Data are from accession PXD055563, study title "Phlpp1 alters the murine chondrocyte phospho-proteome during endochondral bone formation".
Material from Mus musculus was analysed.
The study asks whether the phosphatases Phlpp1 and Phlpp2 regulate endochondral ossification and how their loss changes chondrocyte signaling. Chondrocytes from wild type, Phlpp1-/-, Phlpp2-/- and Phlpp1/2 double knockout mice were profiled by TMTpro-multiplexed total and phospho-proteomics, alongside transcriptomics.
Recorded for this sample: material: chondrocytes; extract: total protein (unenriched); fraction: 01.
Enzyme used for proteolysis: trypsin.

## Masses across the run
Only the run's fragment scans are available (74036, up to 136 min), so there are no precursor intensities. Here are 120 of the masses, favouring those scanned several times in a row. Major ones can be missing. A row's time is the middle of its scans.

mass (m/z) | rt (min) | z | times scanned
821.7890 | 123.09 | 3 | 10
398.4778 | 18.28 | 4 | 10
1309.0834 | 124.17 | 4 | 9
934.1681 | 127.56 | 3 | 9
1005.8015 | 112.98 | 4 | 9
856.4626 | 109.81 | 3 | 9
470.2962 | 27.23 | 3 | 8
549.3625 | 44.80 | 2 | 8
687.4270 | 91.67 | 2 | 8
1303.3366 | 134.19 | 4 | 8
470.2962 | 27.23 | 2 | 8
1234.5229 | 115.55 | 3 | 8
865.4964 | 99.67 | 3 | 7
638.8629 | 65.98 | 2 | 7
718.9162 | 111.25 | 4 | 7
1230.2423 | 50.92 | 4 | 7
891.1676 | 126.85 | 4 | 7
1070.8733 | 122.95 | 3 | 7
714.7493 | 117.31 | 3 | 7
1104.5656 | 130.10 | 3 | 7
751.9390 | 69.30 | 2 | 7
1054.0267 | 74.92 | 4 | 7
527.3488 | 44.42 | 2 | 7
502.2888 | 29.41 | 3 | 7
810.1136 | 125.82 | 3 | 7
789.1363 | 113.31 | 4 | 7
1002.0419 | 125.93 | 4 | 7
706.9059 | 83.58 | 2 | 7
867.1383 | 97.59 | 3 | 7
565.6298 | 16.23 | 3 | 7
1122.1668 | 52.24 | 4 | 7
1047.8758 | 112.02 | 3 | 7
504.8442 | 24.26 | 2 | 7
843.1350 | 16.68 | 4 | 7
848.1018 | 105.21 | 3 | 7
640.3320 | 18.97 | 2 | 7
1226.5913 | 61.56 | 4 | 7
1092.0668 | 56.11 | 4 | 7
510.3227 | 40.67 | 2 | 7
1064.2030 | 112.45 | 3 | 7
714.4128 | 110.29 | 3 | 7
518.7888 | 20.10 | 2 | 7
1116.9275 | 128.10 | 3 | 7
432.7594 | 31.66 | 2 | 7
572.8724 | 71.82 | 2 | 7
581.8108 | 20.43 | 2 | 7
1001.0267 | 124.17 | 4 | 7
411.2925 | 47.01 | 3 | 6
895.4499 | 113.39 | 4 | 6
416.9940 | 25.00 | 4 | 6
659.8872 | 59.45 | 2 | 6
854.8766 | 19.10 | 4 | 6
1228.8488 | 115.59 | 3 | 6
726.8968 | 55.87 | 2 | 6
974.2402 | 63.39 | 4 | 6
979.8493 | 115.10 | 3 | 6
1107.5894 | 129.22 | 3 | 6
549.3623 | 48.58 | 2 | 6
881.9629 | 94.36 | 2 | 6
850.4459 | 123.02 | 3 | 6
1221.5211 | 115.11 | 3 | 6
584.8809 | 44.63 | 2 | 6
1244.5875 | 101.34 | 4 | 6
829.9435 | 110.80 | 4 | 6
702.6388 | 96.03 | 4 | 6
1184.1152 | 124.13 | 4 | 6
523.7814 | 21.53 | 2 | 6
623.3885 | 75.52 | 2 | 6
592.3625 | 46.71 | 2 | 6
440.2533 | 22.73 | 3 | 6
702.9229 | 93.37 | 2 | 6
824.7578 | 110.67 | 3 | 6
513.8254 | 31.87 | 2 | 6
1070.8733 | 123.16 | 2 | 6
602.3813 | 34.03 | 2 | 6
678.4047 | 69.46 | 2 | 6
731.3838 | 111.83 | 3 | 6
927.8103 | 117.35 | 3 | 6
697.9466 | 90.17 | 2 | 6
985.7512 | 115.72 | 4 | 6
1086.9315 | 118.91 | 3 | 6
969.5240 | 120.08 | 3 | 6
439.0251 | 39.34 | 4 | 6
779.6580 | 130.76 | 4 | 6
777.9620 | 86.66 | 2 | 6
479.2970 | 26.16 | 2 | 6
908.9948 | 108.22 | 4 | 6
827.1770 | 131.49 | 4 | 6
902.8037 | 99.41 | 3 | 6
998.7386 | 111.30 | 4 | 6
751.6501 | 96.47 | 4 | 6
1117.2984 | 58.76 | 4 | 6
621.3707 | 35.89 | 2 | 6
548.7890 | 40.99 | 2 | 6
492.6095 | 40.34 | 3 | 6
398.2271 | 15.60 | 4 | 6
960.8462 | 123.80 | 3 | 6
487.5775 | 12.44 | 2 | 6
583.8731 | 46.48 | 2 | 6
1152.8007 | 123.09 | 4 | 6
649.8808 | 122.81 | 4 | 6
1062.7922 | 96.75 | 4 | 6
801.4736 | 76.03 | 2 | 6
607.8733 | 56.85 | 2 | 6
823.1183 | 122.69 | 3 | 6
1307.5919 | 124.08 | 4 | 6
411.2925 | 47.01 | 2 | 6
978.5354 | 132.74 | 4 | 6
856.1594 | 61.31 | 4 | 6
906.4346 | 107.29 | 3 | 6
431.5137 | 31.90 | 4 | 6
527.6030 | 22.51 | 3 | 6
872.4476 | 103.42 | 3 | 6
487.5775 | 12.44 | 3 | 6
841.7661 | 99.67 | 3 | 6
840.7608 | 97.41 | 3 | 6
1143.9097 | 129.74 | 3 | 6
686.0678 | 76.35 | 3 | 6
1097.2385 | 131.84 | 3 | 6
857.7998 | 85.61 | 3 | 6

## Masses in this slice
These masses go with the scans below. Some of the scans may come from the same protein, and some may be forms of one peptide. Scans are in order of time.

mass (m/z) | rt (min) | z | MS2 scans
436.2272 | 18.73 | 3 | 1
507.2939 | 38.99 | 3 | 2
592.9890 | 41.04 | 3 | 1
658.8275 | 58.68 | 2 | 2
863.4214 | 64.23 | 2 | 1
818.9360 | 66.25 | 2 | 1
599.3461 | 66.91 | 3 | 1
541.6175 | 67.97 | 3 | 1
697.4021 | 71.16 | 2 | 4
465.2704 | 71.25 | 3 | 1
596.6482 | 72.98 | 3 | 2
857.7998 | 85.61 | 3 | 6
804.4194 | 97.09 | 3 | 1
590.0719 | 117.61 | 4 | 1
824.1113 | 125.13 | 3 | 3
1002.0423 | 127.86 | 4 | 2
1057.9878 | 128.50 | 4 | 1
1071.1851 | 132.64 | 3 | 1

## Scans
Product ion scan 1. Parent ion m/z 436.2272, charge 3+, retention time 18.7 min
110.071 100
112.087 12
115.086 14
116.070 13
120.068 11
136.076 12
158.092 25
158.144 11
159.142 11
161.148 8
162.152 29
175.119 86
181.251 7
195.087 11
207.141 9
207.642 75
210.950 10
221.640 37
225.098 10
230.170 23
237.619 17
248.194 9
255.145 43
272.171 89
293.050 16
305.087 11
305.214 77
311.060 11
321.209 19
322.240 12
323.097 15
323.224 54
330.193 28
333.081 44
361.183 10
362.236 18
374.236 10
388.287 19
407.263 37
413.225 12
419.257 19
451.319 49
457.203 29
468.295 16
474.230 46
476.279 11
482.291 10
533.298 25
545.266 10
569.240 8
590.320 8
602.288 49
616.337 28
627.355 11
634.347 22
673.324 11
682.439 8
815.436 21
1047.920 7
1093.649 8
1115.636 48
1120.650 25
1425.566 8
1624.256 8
Marked peaks: y1 at 175.119, y3 at 361.183, y4 at 474.230, y4++ at 237.619, y5 at 545.266, y6 at 602.288, y7 at 673.324, b1 at 362.236, b2 at 419.257, b3 at 476.279, b4 at 533.298, b5 at 634.347, y1-NH3 at 158.092, y4-NH3 at 457.203, b5-H2O at 616.337, b8-H2O at 815.436, R-NH3 immonium at 112.087, cleaved tag at 305.214
Suggested sequence: (+304.21)-GGGGTAGAP(+15.99)GER [probable]

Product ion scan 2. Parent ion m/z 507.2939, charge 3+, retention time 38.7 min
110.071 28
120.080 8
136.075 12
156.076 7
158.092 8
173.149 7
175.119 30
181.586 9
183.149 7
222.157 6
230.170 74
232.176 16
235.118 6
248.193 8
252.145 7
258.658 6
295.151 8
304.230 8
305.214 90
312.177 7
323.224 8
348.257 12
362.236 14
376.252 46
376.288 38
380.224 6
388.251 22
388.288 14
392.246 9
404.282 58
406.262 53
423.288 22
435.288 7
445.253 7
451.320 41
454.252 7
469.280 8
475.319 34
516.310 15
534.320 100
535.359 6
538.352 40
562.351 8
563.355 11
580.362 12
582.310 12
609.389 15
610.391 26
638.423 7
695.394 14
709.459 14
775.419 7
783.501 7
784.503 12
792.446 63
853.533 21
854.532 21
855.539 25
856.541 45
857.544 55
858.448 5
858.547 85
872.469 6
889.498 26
Marked peaks: y1 at 175.119, y2 at 312.177, y4 at 454.252, y5 at 582.310, y6 at 695.394, y7 at 792.446, y8 at 889.498, y8++ at 445.253, b1 at 406.262, b2 at 534.320, y1-NH3 at 158.092, y2-NH3 at 295.151, y7-NH3 at 775.419, y8-NH3 at 872.469, b2-H2O at 516.310, H immonium at 110.071, cleaved tag at 305.214
Suggested sequence: (+304.21)-TQPPPLQAAHR [confident]

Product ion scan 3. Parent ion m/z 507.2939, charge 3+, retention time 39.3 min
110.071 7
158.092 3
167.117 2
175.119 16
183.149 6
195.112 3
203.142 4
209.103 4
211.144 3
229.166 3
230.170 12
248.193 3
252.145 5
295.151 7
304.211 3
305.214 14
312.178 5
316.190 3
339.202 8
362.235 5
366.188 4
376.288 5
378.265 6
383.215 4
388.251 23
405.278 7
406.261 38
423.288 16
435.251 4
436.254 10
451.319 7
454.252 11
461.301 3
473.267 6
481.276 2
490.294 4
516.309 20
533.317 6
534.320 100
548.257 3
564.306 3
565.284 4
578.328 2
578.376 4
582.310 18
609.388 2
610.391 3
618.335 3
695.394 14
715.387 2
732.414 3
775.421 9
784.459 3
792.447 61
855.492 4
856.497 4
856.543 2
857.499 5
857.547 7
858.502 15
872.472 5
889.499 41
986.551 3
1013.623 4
The same precursor as scan 2. Shared peaks include that scan's b2, y1, y2, y4, y5, y6, y7 and y8.
Marked peaks: y1 at 175.119, y2 at 312.178, y3 at 383.215, y4 at 454.252, y5 at 582.310, y6 at 695.394, y7 at 792.447, y8 at 889.499, y9 at 986.551, b1 at 406.261, b2 at 534.320, y1-NH3 at 158.092, y2-NH3 at 295.151, y3-NH3 at 366.188, y5-NH3 at 565.284, y7-NH3 at 775.421, y8-NH3 at 872.472, b2-H2O at 516.309, a1 at 378.265, int. PP-CO at 167.117, int. PL-CO at 183.149, int. PP at 195.112, int. AH at 209.103, int. PL at 211.144, int. PLQ at 339.202, int. PPLQ at 436.254, int. PLQAA at 481.276, int. PPLQAA at 578.328, int. PLQAAH at 618.335, H immonium at 110.071, cleaved tag at 305.214
Suggested sequence: (+304.21)-TQPPPLQAAHR [confident]

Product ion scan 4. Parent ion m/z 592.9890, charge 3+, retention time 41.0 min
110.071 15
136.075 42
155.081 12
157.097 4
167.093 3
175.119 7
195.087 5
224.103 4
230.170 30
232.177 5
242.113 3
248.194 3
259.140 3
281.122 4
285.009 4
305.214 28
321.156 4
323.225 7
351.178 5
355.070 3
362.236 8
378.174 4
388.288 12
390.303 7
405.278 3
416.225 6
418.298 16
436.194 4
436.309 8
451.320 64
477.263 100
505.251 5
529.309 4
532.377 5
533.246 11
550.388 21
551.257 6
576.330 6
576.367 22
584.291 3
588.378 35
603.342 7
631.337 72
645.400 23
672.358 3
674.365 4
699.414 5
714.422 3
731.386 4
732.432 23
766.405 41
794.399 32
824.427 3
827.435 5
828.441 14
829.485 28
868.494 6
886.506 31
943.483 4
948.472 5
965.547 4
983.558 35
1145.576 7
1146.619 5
Marked peaks: y1 at 451.320, y2 at 588.378, y3 at 645.400, y4 at 732.432, y5 at 829.485, y6 at 886.506, y7 at 983.558, y8 at 1146.619, b1 at 362.236, b2 at 477.263, b4 at 631.337, b5 at 794.399, b7 at 948.472, y4-H2O at 714.422, y6-H2O at 868.494, y7-H2O at 965.547, a4 at 603.342, a5 at 766.405, int. PG at 155.081, int. GH-CO at 167.093, int. GH at 195.087, int. GPS-H2O at 224.103, int. GPS at 242.113, int. PGPSGH at 533.246, H immonium at 110.071, Y immonium at 136.075, cleaved tag at 305.214
Suggested sequence: (+304.21)-GDPGYPGPSGHK(+304.21) [confident]

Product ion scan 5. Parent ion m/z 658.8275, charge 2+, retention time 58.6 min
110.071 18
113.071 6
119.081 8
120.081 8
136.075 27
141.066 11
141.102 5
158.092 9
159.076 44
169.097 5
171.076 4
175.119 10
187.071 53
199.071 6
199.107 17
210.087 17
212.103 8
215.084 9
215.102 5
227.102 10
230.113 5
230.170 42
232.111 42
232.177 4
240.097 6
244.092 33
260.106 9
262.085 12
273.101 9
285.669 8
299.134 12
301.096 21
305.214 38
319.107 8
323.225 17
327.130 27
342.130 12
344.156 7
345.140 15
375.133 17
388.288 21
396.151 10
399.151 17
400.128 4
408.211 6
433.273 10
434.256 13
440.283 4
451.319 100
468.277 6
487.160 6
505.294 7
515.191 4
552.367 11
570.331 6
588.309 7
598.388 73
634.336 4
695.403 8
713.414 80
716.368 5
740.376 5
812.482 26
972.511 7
Marked peaks: y1 at 451.319, y2 at 598.388, y3 at 713.414, y4 at 812.482, y5 at 972.511, b2 at 187.071, b3 at 244.092, b4 at 345.140, y3-H2O at 695.403, b4-H2O at 327.130, b5-H2O at 487.160, a2 at 159.076, int. AGT-H2O at 212.103, int. VD at 215.102, int. AGT at 230.113, int. C(+57.02)V-CO at 232.111, int. C(+57.02)V at 260.106, int. TC(+57.02) at 262.085, int. GTC(+57.02)-H2O at 301.096, int. GTC(+57.02) at 319.107, int. C(+57.02)VD at 375.133, F immonium at 120.081, cleaved tag at 305.214
Suggested sequence: DAGTC(+57.02)VDFK(+304.21) [confident]

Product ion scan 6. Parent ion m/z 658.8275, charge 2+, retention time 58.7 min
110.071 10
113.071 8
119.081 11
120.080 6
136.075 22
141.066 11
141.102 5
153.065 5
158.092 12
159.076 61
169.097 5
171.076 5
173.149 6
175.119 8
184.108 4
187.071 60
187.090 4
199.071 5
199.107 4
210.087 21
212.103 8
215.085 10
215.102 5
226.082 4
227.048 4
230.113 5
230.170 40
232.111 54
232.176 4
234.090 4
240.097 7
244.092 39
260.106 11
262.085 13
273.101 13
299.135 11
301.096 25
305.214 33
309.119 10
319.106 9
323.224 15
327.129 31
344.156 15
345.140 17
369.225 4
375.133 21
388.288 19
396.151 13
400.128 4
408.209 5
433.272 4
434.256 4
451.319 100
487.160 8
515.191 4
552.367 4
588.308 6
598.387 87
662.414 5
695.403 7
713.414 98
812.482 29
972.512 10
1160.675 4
Same precursor as scan 5 and at about the same time. Shared peaks include that scan's b2, b3, b4, y1, y2, y3, y4 and y5.
Marked peaks: y1 at 451.319, y2 at 598.387, y3 at 713.414, y4 at 812.482, y5 at 972.512, b2 at 187.071, b3 at 244.092, b4 at 345.140, y3-H2O at 695.403, b3-H2O at 226.082, b4-H2O at 327.129, b5-H2O at 487.160, a2 at 159.076, int. AGT-H2O at 212.103, int. VD at 215.102, int. AGT at 230.113, int. C(+57.02)V-CO at 232.111, int. TC(+57.02)-CO at 234.090, int. C(+57.02)V at 260.106, int. TC(+57.02) at 262.085, int. GTC(+57.02)-H2O at 301.096, int. GTC(+57.02) at 319.106, int. C(+57.02)VD at 375.133, F immonium at 120.080, cleaved tag at 305.214
Suggested sequence: DAGTC(+57.02)VDFK(+304.21) [confident]

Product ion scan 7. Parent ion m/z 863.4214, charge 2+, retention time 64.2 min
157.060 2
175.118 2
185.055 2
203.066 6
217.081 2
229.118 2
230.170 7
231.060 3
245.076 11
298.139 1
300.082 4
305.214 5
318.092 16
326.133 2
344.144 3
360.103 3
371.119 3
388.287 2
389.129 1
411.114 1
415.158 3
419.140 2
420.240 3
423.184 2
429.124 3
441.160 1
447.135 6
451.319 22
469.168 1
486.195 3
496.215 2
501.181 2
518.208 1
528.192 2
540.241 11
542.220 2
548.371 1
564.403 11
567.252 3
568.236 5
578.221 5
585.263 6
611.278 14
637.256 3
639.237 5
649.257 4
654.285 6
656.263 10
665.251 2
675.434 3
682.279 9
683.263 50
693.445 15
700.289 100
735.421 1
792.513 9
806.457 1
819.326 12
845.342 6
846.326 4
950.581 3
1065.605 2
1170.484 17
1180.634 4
Marked peaks: y1 at 451.319, y2 at 564.403, y3 at 693.445, y4 at 792.513, y6 at 950.581, y7 at 1065.605, y8 at 1180.634, b2 at 203.066, b3 at 318.092, b4 at 447.135, y3-H2O at 675.434, b2-H2O at 185.055, b3-H2O at 300.082, b4-H2O at 429.124, b5-H2O at 528.192, a4 at 419.140, int. DEV-H2O at 326.133, int. DEV at 344.144, int. DDE at 360.103, int. DDSA at 389.129, cleaved tag at 305.214
Suggested sequence: SDDEVDDSAVELK(+304.21) [confident]

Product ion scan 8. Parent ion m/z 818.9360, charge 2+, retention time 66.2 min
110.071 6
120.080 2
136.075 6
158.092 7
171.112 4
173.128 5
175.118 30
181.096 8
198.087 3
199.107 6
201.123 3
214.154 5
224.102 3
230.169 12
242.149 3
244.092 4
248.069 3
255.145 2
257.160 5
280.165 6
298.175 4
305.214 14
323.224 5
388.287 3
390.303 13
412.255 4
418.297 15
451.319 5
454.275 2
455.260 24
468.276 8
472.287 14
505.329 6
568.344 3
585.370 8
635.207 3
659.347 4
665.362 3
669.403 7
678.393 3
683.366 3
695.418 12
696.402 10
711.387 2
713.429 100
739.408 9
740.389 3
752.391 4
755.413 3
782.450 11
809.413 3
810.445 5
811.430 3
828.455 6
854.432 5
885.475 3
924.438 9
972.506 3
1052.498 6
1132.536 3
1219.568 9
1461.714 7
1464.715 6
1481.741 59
Marked peaks: y1 at 175.118, y4 at 472.287, y5 at 585.370, y6 at 713.429, y7 at 828.455, y8 at 885.475, y9 at 972.506, y10 at 1132.536, y11 at 1219.568, b1 at 418.297, b2 at 505.329, b3 at 665.362, b4 at 752.391, b5 at 809.413, b6 at 924.438, b7 at 1052.498, y1-NH3 at 158.092, y2-NH3 at 257.160, y4-H2O at 454.275, y4-NH3 at 455.260, y5-NH3 at 568.344, y6-H2O at 695.418, y6-NH3 at 696.402, y7-H2O at 810.445, y7-NH3 at 811.430, a1 at 390.303, int. PT-CO at 171.112, int. TV-CO at 173.128, int. PT-H2O at 181.096, int. PT at 199.107, int. TV at 201.123, int. QL-CO at 214.154, int. QL at 242.149, int. N(+0.98)Q at 244.092, int. SC(+57.02) at 248.069, int. PTV-H2O at 280.165, int. PTV at 298.175, cleaved tag at 305.214
Suggested sequence: (+304.21)-ISC(+57.02)SGN(+0.98)QLPTVR [confident]

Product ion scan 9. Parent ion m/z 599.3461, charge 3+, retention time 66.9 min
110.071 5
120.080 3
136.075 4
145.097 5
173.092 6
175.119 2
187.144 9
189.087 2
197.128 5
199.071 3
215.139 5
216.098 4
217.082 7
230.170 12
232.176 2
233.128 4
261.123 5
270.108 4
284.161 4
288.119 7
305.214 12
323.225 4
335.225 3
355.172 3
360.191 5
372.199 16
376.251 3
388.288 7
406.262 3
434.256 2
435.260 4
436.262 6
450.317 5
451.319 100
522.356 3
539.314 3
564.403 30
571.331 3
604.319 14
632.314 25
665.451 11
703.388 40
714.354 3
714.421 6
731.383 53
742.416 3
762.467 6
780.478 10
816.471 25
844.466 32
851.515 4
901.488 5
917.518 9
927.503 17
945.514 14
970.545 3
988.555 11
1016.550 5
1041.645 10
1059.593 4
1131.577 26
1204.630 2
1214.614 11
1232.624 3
Marked peaks: y1 at 451.319, y2 at 564.403, y3 at 665.451, y4 at 780.478, y5 at 851.515, b2 at 216.098, b3 at 372.199, b5 at 632.314, b6 at 731.383, b7 at 844.466, b8 at 945.514, b9 at 1016.550, b10 at 1131.577, b11 at 1232.624, y4-H2O at 762.467, b2-NH3 at 199.071, b3-NH3 at 355.172, b6-NH3 at 714.354, b8-H2O at 927.503, b11-H2O at 1214.614, a5 at 604.319, a6 at 703.388, a7 at 816.471, a8 at 917.518, a9 at 988.555, a11 at 1204.630, int. TA-CO at 145.097, int. TA at 173.092, int. LT-CO at 187.144, int. DT-CO at 189.087, int. LT-H2O at 197.128, int. LT at 215.139, int. DT at 217.082, int. PY-CO at 233.128, int. PY at 261.123, int. TAD-H2O at 270.108, int. TAD at 288.119, int. PYV at 360.191, Y immonium at 136.075, cleaved tag at 305.214
Suggested sequence: SQRPYVLTADTLK(+304.21) [confident]

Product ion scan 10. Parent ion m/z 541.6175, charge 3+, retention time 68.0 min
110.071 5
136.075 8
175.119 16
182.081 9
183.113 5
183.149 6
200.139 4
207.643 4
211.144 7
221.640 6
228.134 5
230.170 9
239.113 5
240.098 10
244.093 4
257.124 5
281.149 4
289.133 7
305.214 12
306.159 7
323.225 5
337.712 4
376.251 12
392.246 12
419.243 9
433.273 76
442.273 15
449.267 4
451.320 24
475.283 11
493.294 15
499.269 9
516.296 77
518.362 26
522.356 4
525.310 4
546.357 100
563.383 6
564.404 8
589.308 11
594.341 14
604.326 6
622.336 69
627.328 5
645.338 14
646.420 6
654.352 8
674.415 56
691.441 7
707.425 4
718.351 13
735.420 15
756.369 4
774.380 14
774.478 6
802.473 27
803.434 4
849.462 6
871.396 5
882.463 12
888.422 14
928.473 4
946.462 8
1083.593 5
Marked peaks: y1 at 175.119, y2 at 306.159, y3 at 419.243, y4 at 516.296, y5 at 645.338, y6 at 774.380, y7 at 888.422, b1 at 392.246, b2 at 493.294, b3 at 622.336, b4 at 735.420, b5 at 849.462, y2-NH3 at 289.133, y4-NH3 at 499.269, y5-H2O at 627.328, y6-H2O at 756.369, y7-NH3 at 871.396, b2-H2O at 475.283, b3-H2O at 604.326, a3 at 594.341, a4 at 707.425, cleaved tag at 305.214
Suggested sequence: (+304.21)-STELNEEPLMR [confident]

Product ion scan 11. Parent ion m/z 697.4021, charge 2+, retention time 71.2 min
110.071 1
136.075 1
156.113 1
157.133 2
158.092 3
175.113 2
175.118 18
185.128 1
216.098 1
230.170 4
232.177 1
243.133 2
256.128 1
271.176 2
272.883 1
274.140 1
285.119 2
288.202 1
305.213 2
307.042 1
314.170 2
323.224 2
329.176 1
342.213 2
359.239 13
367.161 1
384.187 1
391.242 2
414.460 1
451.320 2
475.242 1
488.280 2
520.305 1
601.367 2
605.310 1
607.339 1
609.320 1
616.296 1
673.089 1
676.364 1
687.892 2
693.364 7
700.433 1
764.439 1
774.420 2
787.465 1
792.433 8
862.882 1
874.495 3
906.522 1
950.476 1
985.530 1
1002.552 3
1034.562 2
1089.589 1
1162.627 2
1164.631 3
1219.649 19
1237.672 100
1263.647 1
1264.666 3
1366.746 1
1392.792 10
Marked peaks: y1 at 175.118, y2 at 288.202, y3 at 359.239, y4 at 488.280, y5 at 601.367, y6 at 700.433, y7 at 787.465, y8 at 874.495, y9 at 1002.552, b2 at 520.305, b3 at 607.339, b6 at 906.522, y1-NH3 at 158.092, y2-NH3 at 271.176, y3-NH3 at 342.213, y9-NH3 at 985.530, b4-H2O at 676.364, int. SSV-H2O at 256.128, int. SSV at 274.140, int. LEA at 314.170, cleaved tag at 305.213
Suggested sequence: (+304.21)-SQSSVLEAIR [confident]

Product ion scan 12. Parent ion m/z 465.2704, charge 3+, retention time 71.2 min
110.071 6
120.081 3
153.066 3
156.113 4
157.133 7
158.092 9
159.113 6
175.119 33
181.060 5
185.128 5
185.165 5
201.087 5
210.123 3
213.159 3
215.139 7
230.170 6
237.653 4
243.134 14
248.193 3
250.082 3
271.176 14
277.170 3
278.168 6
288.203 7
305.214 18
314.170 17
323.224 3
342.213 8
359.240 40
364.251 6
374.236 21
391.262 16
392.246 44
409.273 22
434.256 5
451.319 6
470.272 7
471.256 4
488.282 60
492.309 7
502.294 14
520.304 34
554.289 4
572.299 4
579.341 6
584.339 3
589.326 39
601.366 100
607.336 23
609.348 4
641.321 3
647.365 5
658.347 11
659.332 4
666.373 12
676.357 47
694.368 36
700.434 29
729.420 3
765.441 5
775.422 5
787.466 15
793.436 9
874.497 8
The same neutral mass as scan 11, in a different charge state and at about the same time. Recurring here: that scan's y1, y2, y3, y4, y5, y6, y7 and y8.
Marked peaks: y1 at 175.119, y2 at 288.203, y3 at 359.240, y4 at 488.282, y5 at 601.366, y6 at 700.434, y7 at 787.466, y8 at 874.497, b1 at 392.246, b2 at 520.304, b3 at 607.336, b4 at 694.368, b5 at 793.436, y1-NH3 at 158.092, y2-NH3 at 271.176, y3-NH3 at 342.213, y4-H2O at 470.272, y4-NH3 at 471.256, y5-NH3 at 584.339, b2-H2O at 502.294, b3-H2O at 589.326, b4-H2O at 676.357, b5-H2O at 775.422, a1 at 364.251, a2 at 492.309, a3 at 579.341, a4 at 666.373, a5 at 765.441, int. AI-CO at 157.133, int. AI at 185.128, int. VL-CO at 185.165, int. EA at 201.087, int. VL at 213.159, int. LE-CO at 215.139, int. LE at 243.134, int. LEA at 314.170, cleaved tag at 305.214
Suggested sequence: (+304.21)-SQSSVLEAIR [confident]

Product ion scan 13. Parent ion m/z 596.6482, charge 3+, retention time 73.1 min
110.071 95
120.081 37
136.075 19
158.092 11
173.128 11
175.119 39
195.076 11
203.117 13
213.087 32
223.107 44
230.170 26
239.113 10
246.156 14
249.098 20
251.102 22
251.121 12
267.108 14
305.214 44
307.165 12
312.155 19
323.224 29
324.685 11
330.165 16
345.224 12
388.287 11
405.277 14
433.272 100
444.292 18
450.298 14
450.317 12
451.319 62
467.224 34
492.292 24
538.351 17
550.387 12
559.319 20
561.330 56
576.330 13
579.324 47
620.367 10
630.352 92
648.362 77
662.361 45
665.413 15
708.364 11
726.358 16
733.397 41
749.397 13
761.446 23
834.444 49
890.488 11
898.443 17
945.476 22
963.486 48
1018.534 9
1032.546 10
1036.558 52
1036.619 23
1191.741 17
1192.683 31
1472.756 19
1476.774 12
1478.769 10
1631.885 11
Marked peaks: y1 at 175.119, y2 at 246.156, y3 at 345.224, y4 at 492.292, y5 at 579.324, y6 at 726.358, y8 at 898.443, b1 at 433.272, b2 at 561.330, b3 at 648.362, b4 at 761.446, b5 at 890.488, y1-NH3 at 158.092, y6-CH4SO at 662.361, y7-CH4SO at 733.397, y8-CH4SO at 834.444, y9-CH4SO at 963.486, b3-H2O at 630.352, b11-CH4SO at 1478.769, a1 at 405.277, a3 at 620.367, int. SLE-H2O at 312.155, int. SLE at 330.165, F immonium at 120.081, cleaved tag at 305.214
Suggested sequence: (+304.21)-QQSLETAM(+15.99)SFVAR [confident]

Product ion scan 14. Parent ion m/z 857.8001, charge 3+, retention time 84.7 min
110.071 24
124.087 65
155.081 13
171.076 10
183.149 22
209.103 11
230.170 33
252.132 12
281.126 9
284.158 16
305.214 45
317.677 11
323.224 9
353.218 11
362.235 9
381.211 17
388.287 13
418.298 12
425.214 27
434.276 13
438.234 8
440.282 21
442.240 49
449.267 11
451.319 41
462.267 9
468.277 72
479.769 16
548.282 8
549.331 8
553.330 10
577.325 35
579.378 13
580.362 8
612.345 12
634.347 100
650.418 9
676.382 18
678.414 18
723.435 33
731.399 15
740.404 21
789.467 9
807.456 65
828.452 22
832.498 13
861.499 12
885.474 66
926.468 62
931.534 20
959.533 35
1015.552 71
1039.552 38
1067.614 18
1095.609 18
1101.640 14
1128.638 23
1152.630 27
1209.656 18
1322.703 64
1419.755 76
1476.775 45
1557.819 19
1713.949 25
Marked peaks: y4 at 442.240, y6 at 612.345, y7 at 740.404, y9 at 926.468, y10 at 1039.552, y12 at 1209.656, y13 at 1322.703, y15 at 1476.775, b1 at 362.235, b2 at 449.267, b3 at 577.325, b4 at 634.347, b5 at 731.399, b6 at 828.452, b7 at 885.474, b9 at 1095.609, b10 at 1152.630, b13 at 1419.755, y4-NH3 at 425.214, a3 at 549.331, a9 at 1067.614, int. GP at 155.081, int. P(+15.99)G at 171.076, int. GPP at 252.132, int. P(+15.99)GL at 284.158, int. IGPP(+15.99) at 381.211, int. PPGPI at 462.267, cleaved tag at 305.214
Suggested sequence: (+304.21)-GSQGPPGPIGPP(+15.99)GLIGEQGIP(+15.99)GPR [likely]

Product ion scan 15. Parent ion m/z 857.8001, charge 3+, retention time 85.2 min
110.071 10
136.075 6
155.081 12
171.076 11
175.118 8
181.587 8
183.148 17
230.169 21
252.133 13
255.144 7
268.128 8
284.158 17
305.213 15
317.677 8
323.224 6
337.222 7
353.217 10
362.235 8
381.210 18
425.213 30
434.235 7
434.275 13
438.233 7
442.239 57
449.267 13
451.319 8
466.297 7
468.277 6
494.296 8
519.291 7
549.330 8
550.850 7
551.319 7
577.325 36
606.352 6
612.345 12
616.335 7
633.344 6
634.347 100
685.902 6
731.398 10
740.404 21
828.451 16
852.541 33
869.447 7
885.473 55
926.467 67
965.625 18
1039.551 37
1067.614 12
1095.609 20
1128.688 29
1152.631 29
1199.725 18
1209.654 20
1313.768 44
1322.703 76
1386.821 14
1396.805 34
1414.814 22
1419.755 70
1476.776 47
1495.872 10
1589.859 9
Marked peaks: y1 at 175.118, y4 at 442.239, y6 at 612.345, y7 at 740.404, y8 at 869.447, y9 at 926.467, y10 at 1039.551, y12 at 1209.654, y13 at 1322.703, y15 at 1476.776, y16 at 1589.859, b1 at 362.235, b2 at 449.267, b3 at 577.325, b4 at 634.347, b5 at 731.398, b6 at 828.451, b7 at 885.473, b9 at 1095.609, b10 at 1152.631, b13 at 1419.755, y2-NH3 at 255.144, y4-NH3 at 425.213, b4-H2O at 616.335, a3 at 549.330, a4 at 606.352, a9 at 1067.614, int. GP at 155.081, int. P(+15.99)G at 171.076, int. GPP at 252.133, int. GPP(+15.99) at 268.128, int. P(+15.99)GL at 284.158, int. IGPP(+15.99) at 381.210, int. PP(+15.99)GLI at 494.296, int. PPGPIG at 519.291, int. PP(+15.99)GLIG at 551.319, cleaved tag at 305.213
Suggested sequence: (+304.21)-GSQGPPGPIGPP(+15.99)GLIGEQGIP(+15.99)GPR [likely]

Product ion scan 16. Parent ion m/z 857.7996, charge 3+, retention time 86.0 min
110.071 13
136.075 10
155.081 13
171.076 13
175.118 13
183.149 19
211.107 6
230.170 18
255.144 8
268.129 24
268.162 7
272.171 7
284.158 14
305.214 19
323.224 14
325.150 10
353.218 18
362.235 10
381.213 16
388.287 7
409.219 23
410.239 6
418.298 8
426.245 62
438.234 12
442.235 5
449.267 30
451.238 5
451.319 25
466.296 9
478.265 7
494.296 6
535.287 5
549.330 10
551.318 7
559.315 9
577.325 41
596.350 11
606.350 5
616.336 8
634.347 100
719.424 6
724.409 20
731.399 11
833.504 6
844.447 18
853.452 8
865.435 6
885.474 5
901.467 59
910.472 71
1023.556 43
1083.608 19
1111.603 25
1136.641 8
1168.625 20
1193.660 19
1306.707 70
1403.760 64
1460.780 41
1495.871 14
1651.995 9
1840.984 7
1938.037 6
Marked peaks: y1 at 175.118, y2 at 272.171, y4 at 426.245, y6 at 596.350, y7 at 724.409, y8 at 853.452, y9 at 910.472, y10 at 1023.556, y11 at 1136.641, y12 at 1193.660, y13 at 1306.707, y14 at 1403.760, y15 at 1460.780, y19 at 1840.984, y20 at 1938.037, b1 at 362.235, b2 at 449.267, b3 at 577.325, b4 at 634.347, b5 at 731.399, b6 at 844.447, b7 at 901.467, b9 at 1111.603, b10 at 1168.625, y2-NH3 at 255.144, y4-NH3 at 409.219, b3-H2O at 559.315, b4-H2O at 616.336, a3 at 549.330, a4 at 606.350, a9 at 1083.608, int. GP at 155.081, int. P(+15.99)G at 171.076, int. PP(+15.99) at 211.107, int. GPP(+15.99) at 268.129, int. P(+15.99)GL at 284.158, int. GPP(+15.99)G at 325.150, int. P(+15.99)GPI at 381.213, int. P(+15.99)GPIG at 438.234, int. PP(+15.99)GPI at 478.265, int. PP(+15.99)GLI at 494.296, int. PP(+15.99)GPIG at 535.287, int. PP(+15.99)GLIG at 551.318, cleaved tag at 305.214
Suggested sequence: (+304.21)-GSQGPP(+15.99)GPIGPP(+15.99)GLIGEQGIPGPR [probable]

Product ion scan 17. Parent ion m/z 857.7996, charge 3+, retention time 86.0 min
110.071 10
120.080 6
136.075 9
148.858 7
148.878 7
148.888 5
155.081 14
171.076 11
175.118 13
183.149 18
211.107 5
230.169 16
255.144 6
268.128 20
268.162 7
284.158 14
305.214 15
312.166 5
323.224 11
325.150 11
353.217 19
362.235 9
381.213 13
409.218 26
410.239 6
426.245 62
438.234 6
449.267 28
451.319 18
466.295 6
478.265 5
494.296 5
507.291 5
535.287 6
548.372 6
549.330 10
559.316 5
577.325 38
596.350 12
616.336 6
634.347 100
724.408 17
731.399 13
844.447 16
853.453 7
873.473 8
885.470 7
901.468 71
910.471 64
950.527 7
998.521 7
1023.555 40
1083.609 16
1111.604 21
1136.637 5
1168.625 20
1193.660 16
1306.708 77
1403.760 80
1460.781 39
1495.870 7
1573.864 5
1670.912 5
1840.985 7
The same precursor as scan 16 and at about the same time. The peaks in common include scan 16's y9, y10, y11, y12, y13, y14, y15 and y19.
Marked peaks: y1 at 175.118, y4 at 426.245, y6 at 596.350, y7 at 724.408, y8 at 853.453, y9 at 910.471, y10 at 1023.555, y11 at 1136.637, y12 at 1193.660, y13 at 1306.708, y14 at 1403.760, y15 at 1460.781, y16 at 1573.864, y17 at 1670.912, y19 at 1840.985, b1 at 362.235, b2 at 449.267, b3 at 577.325, b4 at 634.347, b5 at 731.399, b6 at 844.447, b7 at 901.468, b8 at 998.521, b9 at 1111.604, b10 at 1168.625, y2-NH3 at 255.144, y3-NH3 at 312.166, y4-NH3 at 409.218, b3-H2O at 559.316, b4-H2O at 616.336, a3 at 549.330, a7 at 873.473, a9 at 1083.609, int. GP at 155.081, int. P(+15.99)G at 171.076, int. PP(+15.99) at 211.107, int. GPP(+15.99) at 268.128, int. P(+15.99)GL at 284.158, int. GPP(+15.99)G at 325.150, int. P(+15.99)GPI at 381.213, int. P(+15.99)GPIG at 438.234, int. PP(+15.99)GPI at 478.265, int. PP(+15.99)GLI at 494.296, int. PP(+15.99)GPIG at 535.287, cleaved tag at 305.214
Suggested sequence: (+304.21)-GSQGPP(+15.99)GPIGPP(+15.99)GLIGEQGIPGPR [probable]

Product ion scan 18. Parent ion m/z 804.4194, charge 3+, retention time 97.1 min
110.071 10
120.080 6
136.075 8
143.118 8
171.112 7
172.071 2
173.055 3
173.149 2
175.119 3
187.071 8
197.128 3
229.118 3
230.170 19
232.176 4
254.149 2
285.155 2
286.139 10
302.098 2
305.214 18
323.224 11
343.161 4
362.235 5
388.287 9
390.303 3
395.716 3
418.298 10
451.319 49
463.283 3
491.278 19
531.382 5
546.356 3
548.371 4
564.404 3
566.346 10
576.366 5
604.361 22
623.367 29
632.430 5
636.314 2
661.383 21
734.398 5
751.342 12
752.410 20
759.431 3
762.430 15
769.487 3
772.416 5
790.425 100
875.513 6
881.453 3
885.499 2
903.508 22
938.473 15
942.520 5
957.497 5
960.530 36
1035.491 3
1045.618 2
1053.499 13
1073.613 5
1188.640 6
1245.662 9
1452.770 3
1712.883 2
Marked peaks: y1 at 451.319, y2 at 566.346, y3 at 623.367, y4 at 752.410, y5 at 881.453, y6 at 938.473, y7 at 1053.499, b1 at 362.235, b2 at 491.278, b3 at 604.361, b4 at 661.383, b5 at 790.425, b6 at 903.508, b7 at 960.530, b8 at 1073.613, b9 at 1188.640, b10 at 1245.662, y4-H2O at 734.398, y7-H2O at 1035.491, b5-H2O at 772.416, b6-H2O at 885.499, b7-H2O at 942.520, a2 at 463.283, a3 at 576.366, a5 at 762.430, a6 at 875.513, a8 at 1045.618, int. LG-CO at 143.118, int. LG at 171.112, int. DG at 173.055, int. GE at 187.071, int. LD at 229.118, int. GLD at 286.139, int. DGE at 302.098, int. GLDG at 343.161, cleaved tag at 305.214
Suggested sequence: (+304.21)-GELGEIGLDGLDGEEGDK(+304.21) [confident]

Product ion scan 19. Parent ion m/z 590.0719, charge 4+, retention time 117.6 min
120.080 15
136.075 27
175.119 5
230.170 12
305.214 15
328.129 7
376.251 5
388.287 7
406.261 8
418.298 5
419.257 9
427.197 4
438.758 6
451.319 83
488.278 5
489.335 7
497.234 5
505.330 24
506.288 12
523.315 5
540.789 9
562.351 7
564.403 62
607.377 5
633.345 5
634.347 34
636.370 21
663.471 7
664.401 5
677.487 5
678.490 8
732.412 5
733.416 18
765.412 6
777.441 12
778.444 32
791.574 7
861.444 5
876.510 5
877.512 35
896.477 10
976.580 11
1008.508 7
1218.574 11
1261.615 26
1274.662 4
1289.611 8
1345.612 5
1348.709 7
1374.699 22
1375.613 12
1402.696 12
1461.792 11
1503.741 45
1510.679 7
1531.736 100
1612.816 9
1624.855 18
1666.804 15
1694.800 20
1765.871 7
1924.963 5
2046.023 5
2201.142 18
Marked peaks: no assignments
Suggested sequence: not identified

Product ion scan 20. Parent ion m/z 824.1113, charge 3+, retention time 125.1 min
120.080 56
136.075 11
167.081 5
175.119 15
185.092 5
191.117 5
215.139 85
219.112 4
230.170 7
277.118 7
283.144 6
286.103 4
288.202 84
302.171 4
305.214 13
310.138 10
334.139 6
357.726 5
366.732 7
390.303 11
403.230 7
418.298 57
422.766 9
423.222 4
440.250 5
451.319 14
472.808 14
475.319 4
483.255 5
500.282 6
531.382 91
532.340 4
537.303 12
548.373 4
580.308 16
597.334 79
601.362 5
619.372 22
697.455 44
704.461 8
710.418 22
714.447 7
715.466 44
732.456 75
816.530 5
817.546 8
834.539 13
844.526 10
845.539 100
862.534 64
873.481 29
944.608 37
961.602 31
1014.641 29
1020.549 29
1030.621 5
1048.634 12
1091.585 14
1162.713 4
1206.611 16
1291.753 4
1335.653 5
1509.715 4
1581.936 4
Marked peaks: y1 at 175.119, y2 at 288.202, y3 at 403.230, y4 at 500.282, y5 at 597.334, y6 at 710.418, y7 at 873.481, y8 at 1020.549, y9 at 1091.585, y10 at 1206.611, y11 at 1335.653, y13 at 1509.715, b1 at 418.298, b2 at 531.382, b4 at 715.466, b5 at 862.534, b6 at 961.602, b7 at 1048.634, y4-NH3 at 483.255, y5-NH3 at 580.308, b4-H2O at 697.455, b5-H2O at 844.526, b7-H2O at 1030.621, a1 at 390.303, a5 at 834.539, int. PS-H2O at 167.081, int. PS at 185.092, int. AF-CO at 191.117, int. AF at 219.112, int. PPD at 310.138, int. N(+0.98)AF at 334.139, int. LPPD at 423.222, F immonium at 120.080, Y immonium at 136.075, cleaved tag at 305.214
Suggested sequence: (+304.21)-LLPSFVSSEN(+0.98)AFYLPPDLR [confident]

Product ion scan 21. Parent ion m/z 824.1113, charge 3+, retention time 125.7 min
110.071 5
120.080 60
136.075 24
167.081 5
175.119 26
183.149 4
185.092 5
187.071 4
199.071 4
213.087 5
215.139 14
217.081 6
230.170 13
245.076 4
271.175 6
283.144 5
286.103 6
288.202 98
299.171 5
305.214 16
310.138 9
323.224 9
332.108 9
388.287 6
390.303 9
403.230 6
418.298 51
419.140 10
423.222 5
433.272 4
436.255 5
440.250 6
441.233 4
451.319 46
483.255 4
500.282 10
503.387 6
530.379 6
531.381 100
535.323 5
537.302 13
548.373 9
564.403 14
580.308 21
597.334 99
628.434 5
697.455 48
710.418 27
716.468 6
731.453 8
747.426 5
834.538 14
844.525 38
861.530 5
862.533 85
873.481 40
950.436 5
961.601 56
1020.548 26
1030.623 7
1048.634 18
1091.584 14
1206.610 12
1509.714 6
The same precursor as scan 20. The peaks in common include that scan's y4, y5, y6, y7, y8, y9, y10 and y13.
Marked peaks: y1 at 175.119, y2 at 288.202, y3 at 403.230, y4 at 500.282, y5 at 597.334, y5++ at 299.171, y6 at 710.418, y7 at 873.481, y8 at 1020.548, y9 at 1091.584, y10 at 1206.610, y13 at 1509.714, b1 at 418.298, b2 at 531.381, b3 at 628.434, b5 at 862.533, b6 at 961.601, b7 at 1048.634, y2-NH3 at 271.175, y4-NH3 at 483.255, y5-NH3 at 580.308, b4-H2O at 697.455, b5-H2O at 844.525, b7-H2O at 1030.623, a1 at 390.303, a2 at 503.387, a5 at 834.538, int. PS-H2O at 167.081, int. PS at 185.092, int. N(+0.98)A at 187.071, int. SE-H2O at 199.071, int. PD at 213.087, int. SE at 217.081, int. EN(+0.98) at 245.076, int. PPD at 310.138, int. SEN(+0.98) at 332.108, int. SSEN(+0.98) at 419.140, int. LPPD at 423.222, F immonium at 120.080, Y immonium at 136.075, cleaved tag at 305.214
Suggested sequence: (+304.21)-LLPSFVSSEN(+0.98)AFYLPPDLR [confident]

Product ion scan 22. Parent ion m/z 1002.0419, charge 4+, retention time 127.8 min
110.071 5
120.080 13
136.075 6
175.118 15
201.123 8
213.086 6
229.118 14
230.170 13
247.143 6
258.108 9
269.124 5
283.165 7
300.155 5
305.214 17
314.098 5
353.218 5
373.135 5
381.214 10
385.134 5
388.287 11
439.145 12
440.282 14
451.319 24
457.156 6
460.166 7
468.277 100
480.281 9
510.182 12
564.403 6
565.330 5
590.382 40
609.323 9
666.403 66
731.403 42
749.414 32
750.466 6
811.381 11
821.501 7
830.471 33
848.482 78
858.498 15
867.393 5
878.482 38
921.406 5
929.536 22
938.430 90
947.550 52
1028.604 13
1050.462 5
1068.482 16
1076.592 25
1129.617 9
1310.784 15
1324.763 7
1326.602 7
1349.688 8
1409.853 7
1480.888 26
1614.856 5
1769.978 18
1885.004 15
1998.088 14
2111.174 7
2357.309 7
Marked peaks: y1 at 175.118, y6 at 666.403, y8 at 878.482, y9 at 1310.784, y10 at 1409.853, y11 at 1480.888, y14 at 1769.978, y15 at 1885.004, y16 at 1998.088, y17 at 2111.174, y18++ at 1129.617, y19 at 2357.309, b1 at 468.277, b2 at 565.330, b4 at 749.414, b5 at 848.482, b6 at 947.550, b7 at 1076.592, b10 at 1349.688, b4-H2O at 731.403, b5-H2O at 830.471, b6-H2O at 929.536, a1 at 440.282, int. VE-CO at 201.123, int. PD at 213.086, int. VE at 229.118, int. VF at 247.143, int. DAA at 258.108, int. ADI at 300.155, int. DAAD at 373.135, int. PPSV at 381.214, int. PPSVV at 480.281, int. PPSVVE at 609.323, H immonium at 110.071, F immonium at 120.080, Y immonium at 136.075, cleaved tag at 305.214
Suggested sequence: (+304.21)-YPPSVVESDAADIVFLIDSSDAVK(+304.21)PDGIAHIR [confident]

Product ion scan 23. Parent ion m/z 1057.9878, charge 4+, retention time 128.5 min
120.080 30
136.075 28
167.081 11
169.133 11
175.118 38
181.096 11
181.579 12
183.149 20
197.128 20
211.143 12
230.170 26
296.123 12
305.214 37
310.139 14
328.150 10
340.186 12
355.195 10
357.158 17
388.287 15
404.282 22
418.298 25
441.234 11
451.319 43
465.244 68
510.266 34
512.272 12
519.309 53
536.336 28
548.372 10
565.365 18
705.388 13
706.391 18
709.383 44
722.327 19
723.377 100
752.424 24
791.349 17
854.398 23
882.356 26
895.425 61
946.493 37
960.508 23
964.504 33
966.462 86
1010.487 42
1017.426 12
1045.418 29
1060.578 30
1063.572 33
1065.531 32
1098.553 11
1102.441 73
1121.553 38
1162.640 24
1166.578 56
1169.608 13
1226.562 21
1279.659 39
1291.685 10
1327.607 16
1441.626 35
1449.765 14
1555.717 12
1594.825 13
Marked peaks: y1 at 175.118, y4 at 510.266, y7 at 854.398, y9 at 1010.487, y11 at 1226.562, y12 at 1327.607, y14 at 1555.717, b1 at 465.244, b3 at 722.327, b4 at 882.356, b5 at 1045.418, b6 at 1102.441, b9 at 1441.626, a5 at 1017.426, int. PTE-H2O at 310.139, int. PTE at 328.150, int. PLE at 340.186, int. C(+57.02)PV at 357.158, int. PTEL at 441.234, int. PTELA at 512.272, F immonium at 120.080, Y immonium at 136.075, cleaved tag at 305.214
Suggested sequence: (+304.21)-C(+57.02)PC(+57.02)C(+57.02)YGPLEC(+57.02)PVFPTELAFALDTSEGVTQDTFSR [probable]

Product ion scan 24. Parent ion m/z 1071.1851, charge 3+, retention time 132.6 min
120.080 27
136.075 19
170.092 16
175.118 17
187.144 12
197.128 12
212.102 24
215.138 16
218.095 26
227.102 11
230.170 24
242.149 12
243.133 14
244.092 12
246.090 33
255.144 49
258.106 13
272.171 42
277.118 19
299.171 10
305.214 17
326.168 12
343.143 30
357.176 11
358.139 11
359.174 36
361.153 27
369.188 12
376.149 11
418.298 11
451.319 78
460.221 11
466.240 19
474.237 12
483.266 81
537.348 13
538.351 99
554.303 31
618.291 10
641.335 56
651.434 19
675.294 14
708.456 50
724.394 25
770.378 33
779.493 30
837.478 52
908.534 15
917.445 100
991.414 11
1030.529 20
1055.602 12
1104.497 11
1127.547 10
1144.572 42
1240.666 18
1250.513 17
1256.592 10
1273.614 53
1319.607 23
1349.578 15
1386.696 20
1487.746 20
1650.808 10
Marked peaks: y1 at 175.118, y2 at 272.171, y4 at 483.266, y5 at 554.303, y6 at 641.335, y7 at 770.378, y8 at 917.445, y9 at 1030.529, y10 at 1144.572, y11 at 1273.614, y12 at 1386.696, y13 at 1487.746, y14 at 1650.808, b3 at 361.153, b4 at 474.237, b13 at 1319.607, y2-NH3 at 255.144, y3-NH3 at 369.188, y4-NH3 at 466.240, y10-NH3 at 1127.547, y11-NH3 at 1256.592, b3-H2O at 343.143, int. TI-CO at 187.144, int. TI-H2O at 197.128, int. PN at 212.102, int. TI at 215.138, int. QL at 242.149, int. IE at 243.133, int. EN at 244.092, int. FE at 277.118, int. LQG at 299.171, int. IEN at 357.176, F immonium at 120.080, Y immonium at 136.075
Suggested sequence: MTQLQGTM(+15.99)GLGNAIEYTIENIFESAPNPR [confident]

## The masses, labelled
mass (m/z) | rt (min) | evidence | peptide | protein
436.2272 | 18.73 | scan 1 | (+304.21)-GGGGTAGAP(+15.99)GER | Col6a3
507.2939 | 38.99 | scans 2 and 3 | (+304.21)-TQPPPLQAAHR | Col6a3
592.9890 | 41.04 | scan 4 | (+304.21)-GDPGYPGPSGHK(+304.21) | Col6a3
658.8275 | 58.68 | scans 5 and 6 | DAGTC(+57.02)VDFK(+304.21) | Col6a3
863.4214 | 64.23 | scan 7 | SDDEVDDSAVELK(+304.21) | Col6a3
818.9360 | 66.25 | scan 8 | (+304.21)-ISC(+57.02)SGN(+0.98)QLPTVR | Col6a3
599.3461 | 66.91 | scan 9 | SQRPYVLTADTLK(+304.21) | Col6a3
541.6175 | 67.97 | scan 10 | (+304.21)-STELNEEPLMR | Col6a3
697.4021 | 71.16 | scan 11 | (+304.21)-SQSSVLEAIR | Col6a3
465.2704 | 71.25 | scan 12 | (+304.21)-SQSSVLEAIR | Col6a3
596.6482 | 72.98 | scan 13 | (+304.21)-QQSLETAM(+15.99)SFVAR | Col6a3
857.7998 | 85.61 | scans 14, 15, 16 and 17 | (+304.21)-GSQGPP(+15.99)GPIGPP(+15.99)GLIGEQGIPGPR | Col6a3
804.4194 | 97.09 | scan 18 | (+304.21)-GELGEIGLDGLDGEEGDK(+304.21) | Col6a3
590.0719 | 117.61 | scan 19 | unlabelled | -
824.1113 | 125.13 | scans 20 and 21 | (+304.21)-LLPSFVSSEN(+0.98)AFYLPPDLR | Col6a3
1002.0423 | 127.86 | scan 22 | (+304.21)-YPPSVVESDAADIVFLIDSSDAVK(+304.21)PDGIAHIR | Col6a3
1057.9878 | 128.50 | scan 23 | (+304.21)-C(+57.02)PC(+57.02)C(+57.02)YGPLEC(+57.02)PVFPTELAFALDTSEGVTQDTFSR | Col6a3
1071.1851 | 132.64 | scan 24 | MTQLQGTM(+15.99)GLGNAIEYTIENIFESAPNPR | Col6a3

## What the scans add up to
- Scans 1, 2, 3, 4, 5, 6, 7, 8, 9, 10, 11, 12, 13, 16, 17, 18, 20, 21, 22, 23 and 24: 16 peptides of Collagen alpha-3(VI) chain (Col6a3, E9PWQ3). These scans cover residues 1345-1357, 1422-1453, 1492-1501, 1872-1883, 1916-1928, 2101-2118, 2225-2260, 2353-2364, 2384-2417, 2481-2493, 2703-2731, 2798-2808, 2812-2830, 3195-3205 and 3233-3241 of its 3284 residues. Scans 14 and 15 may belong here too.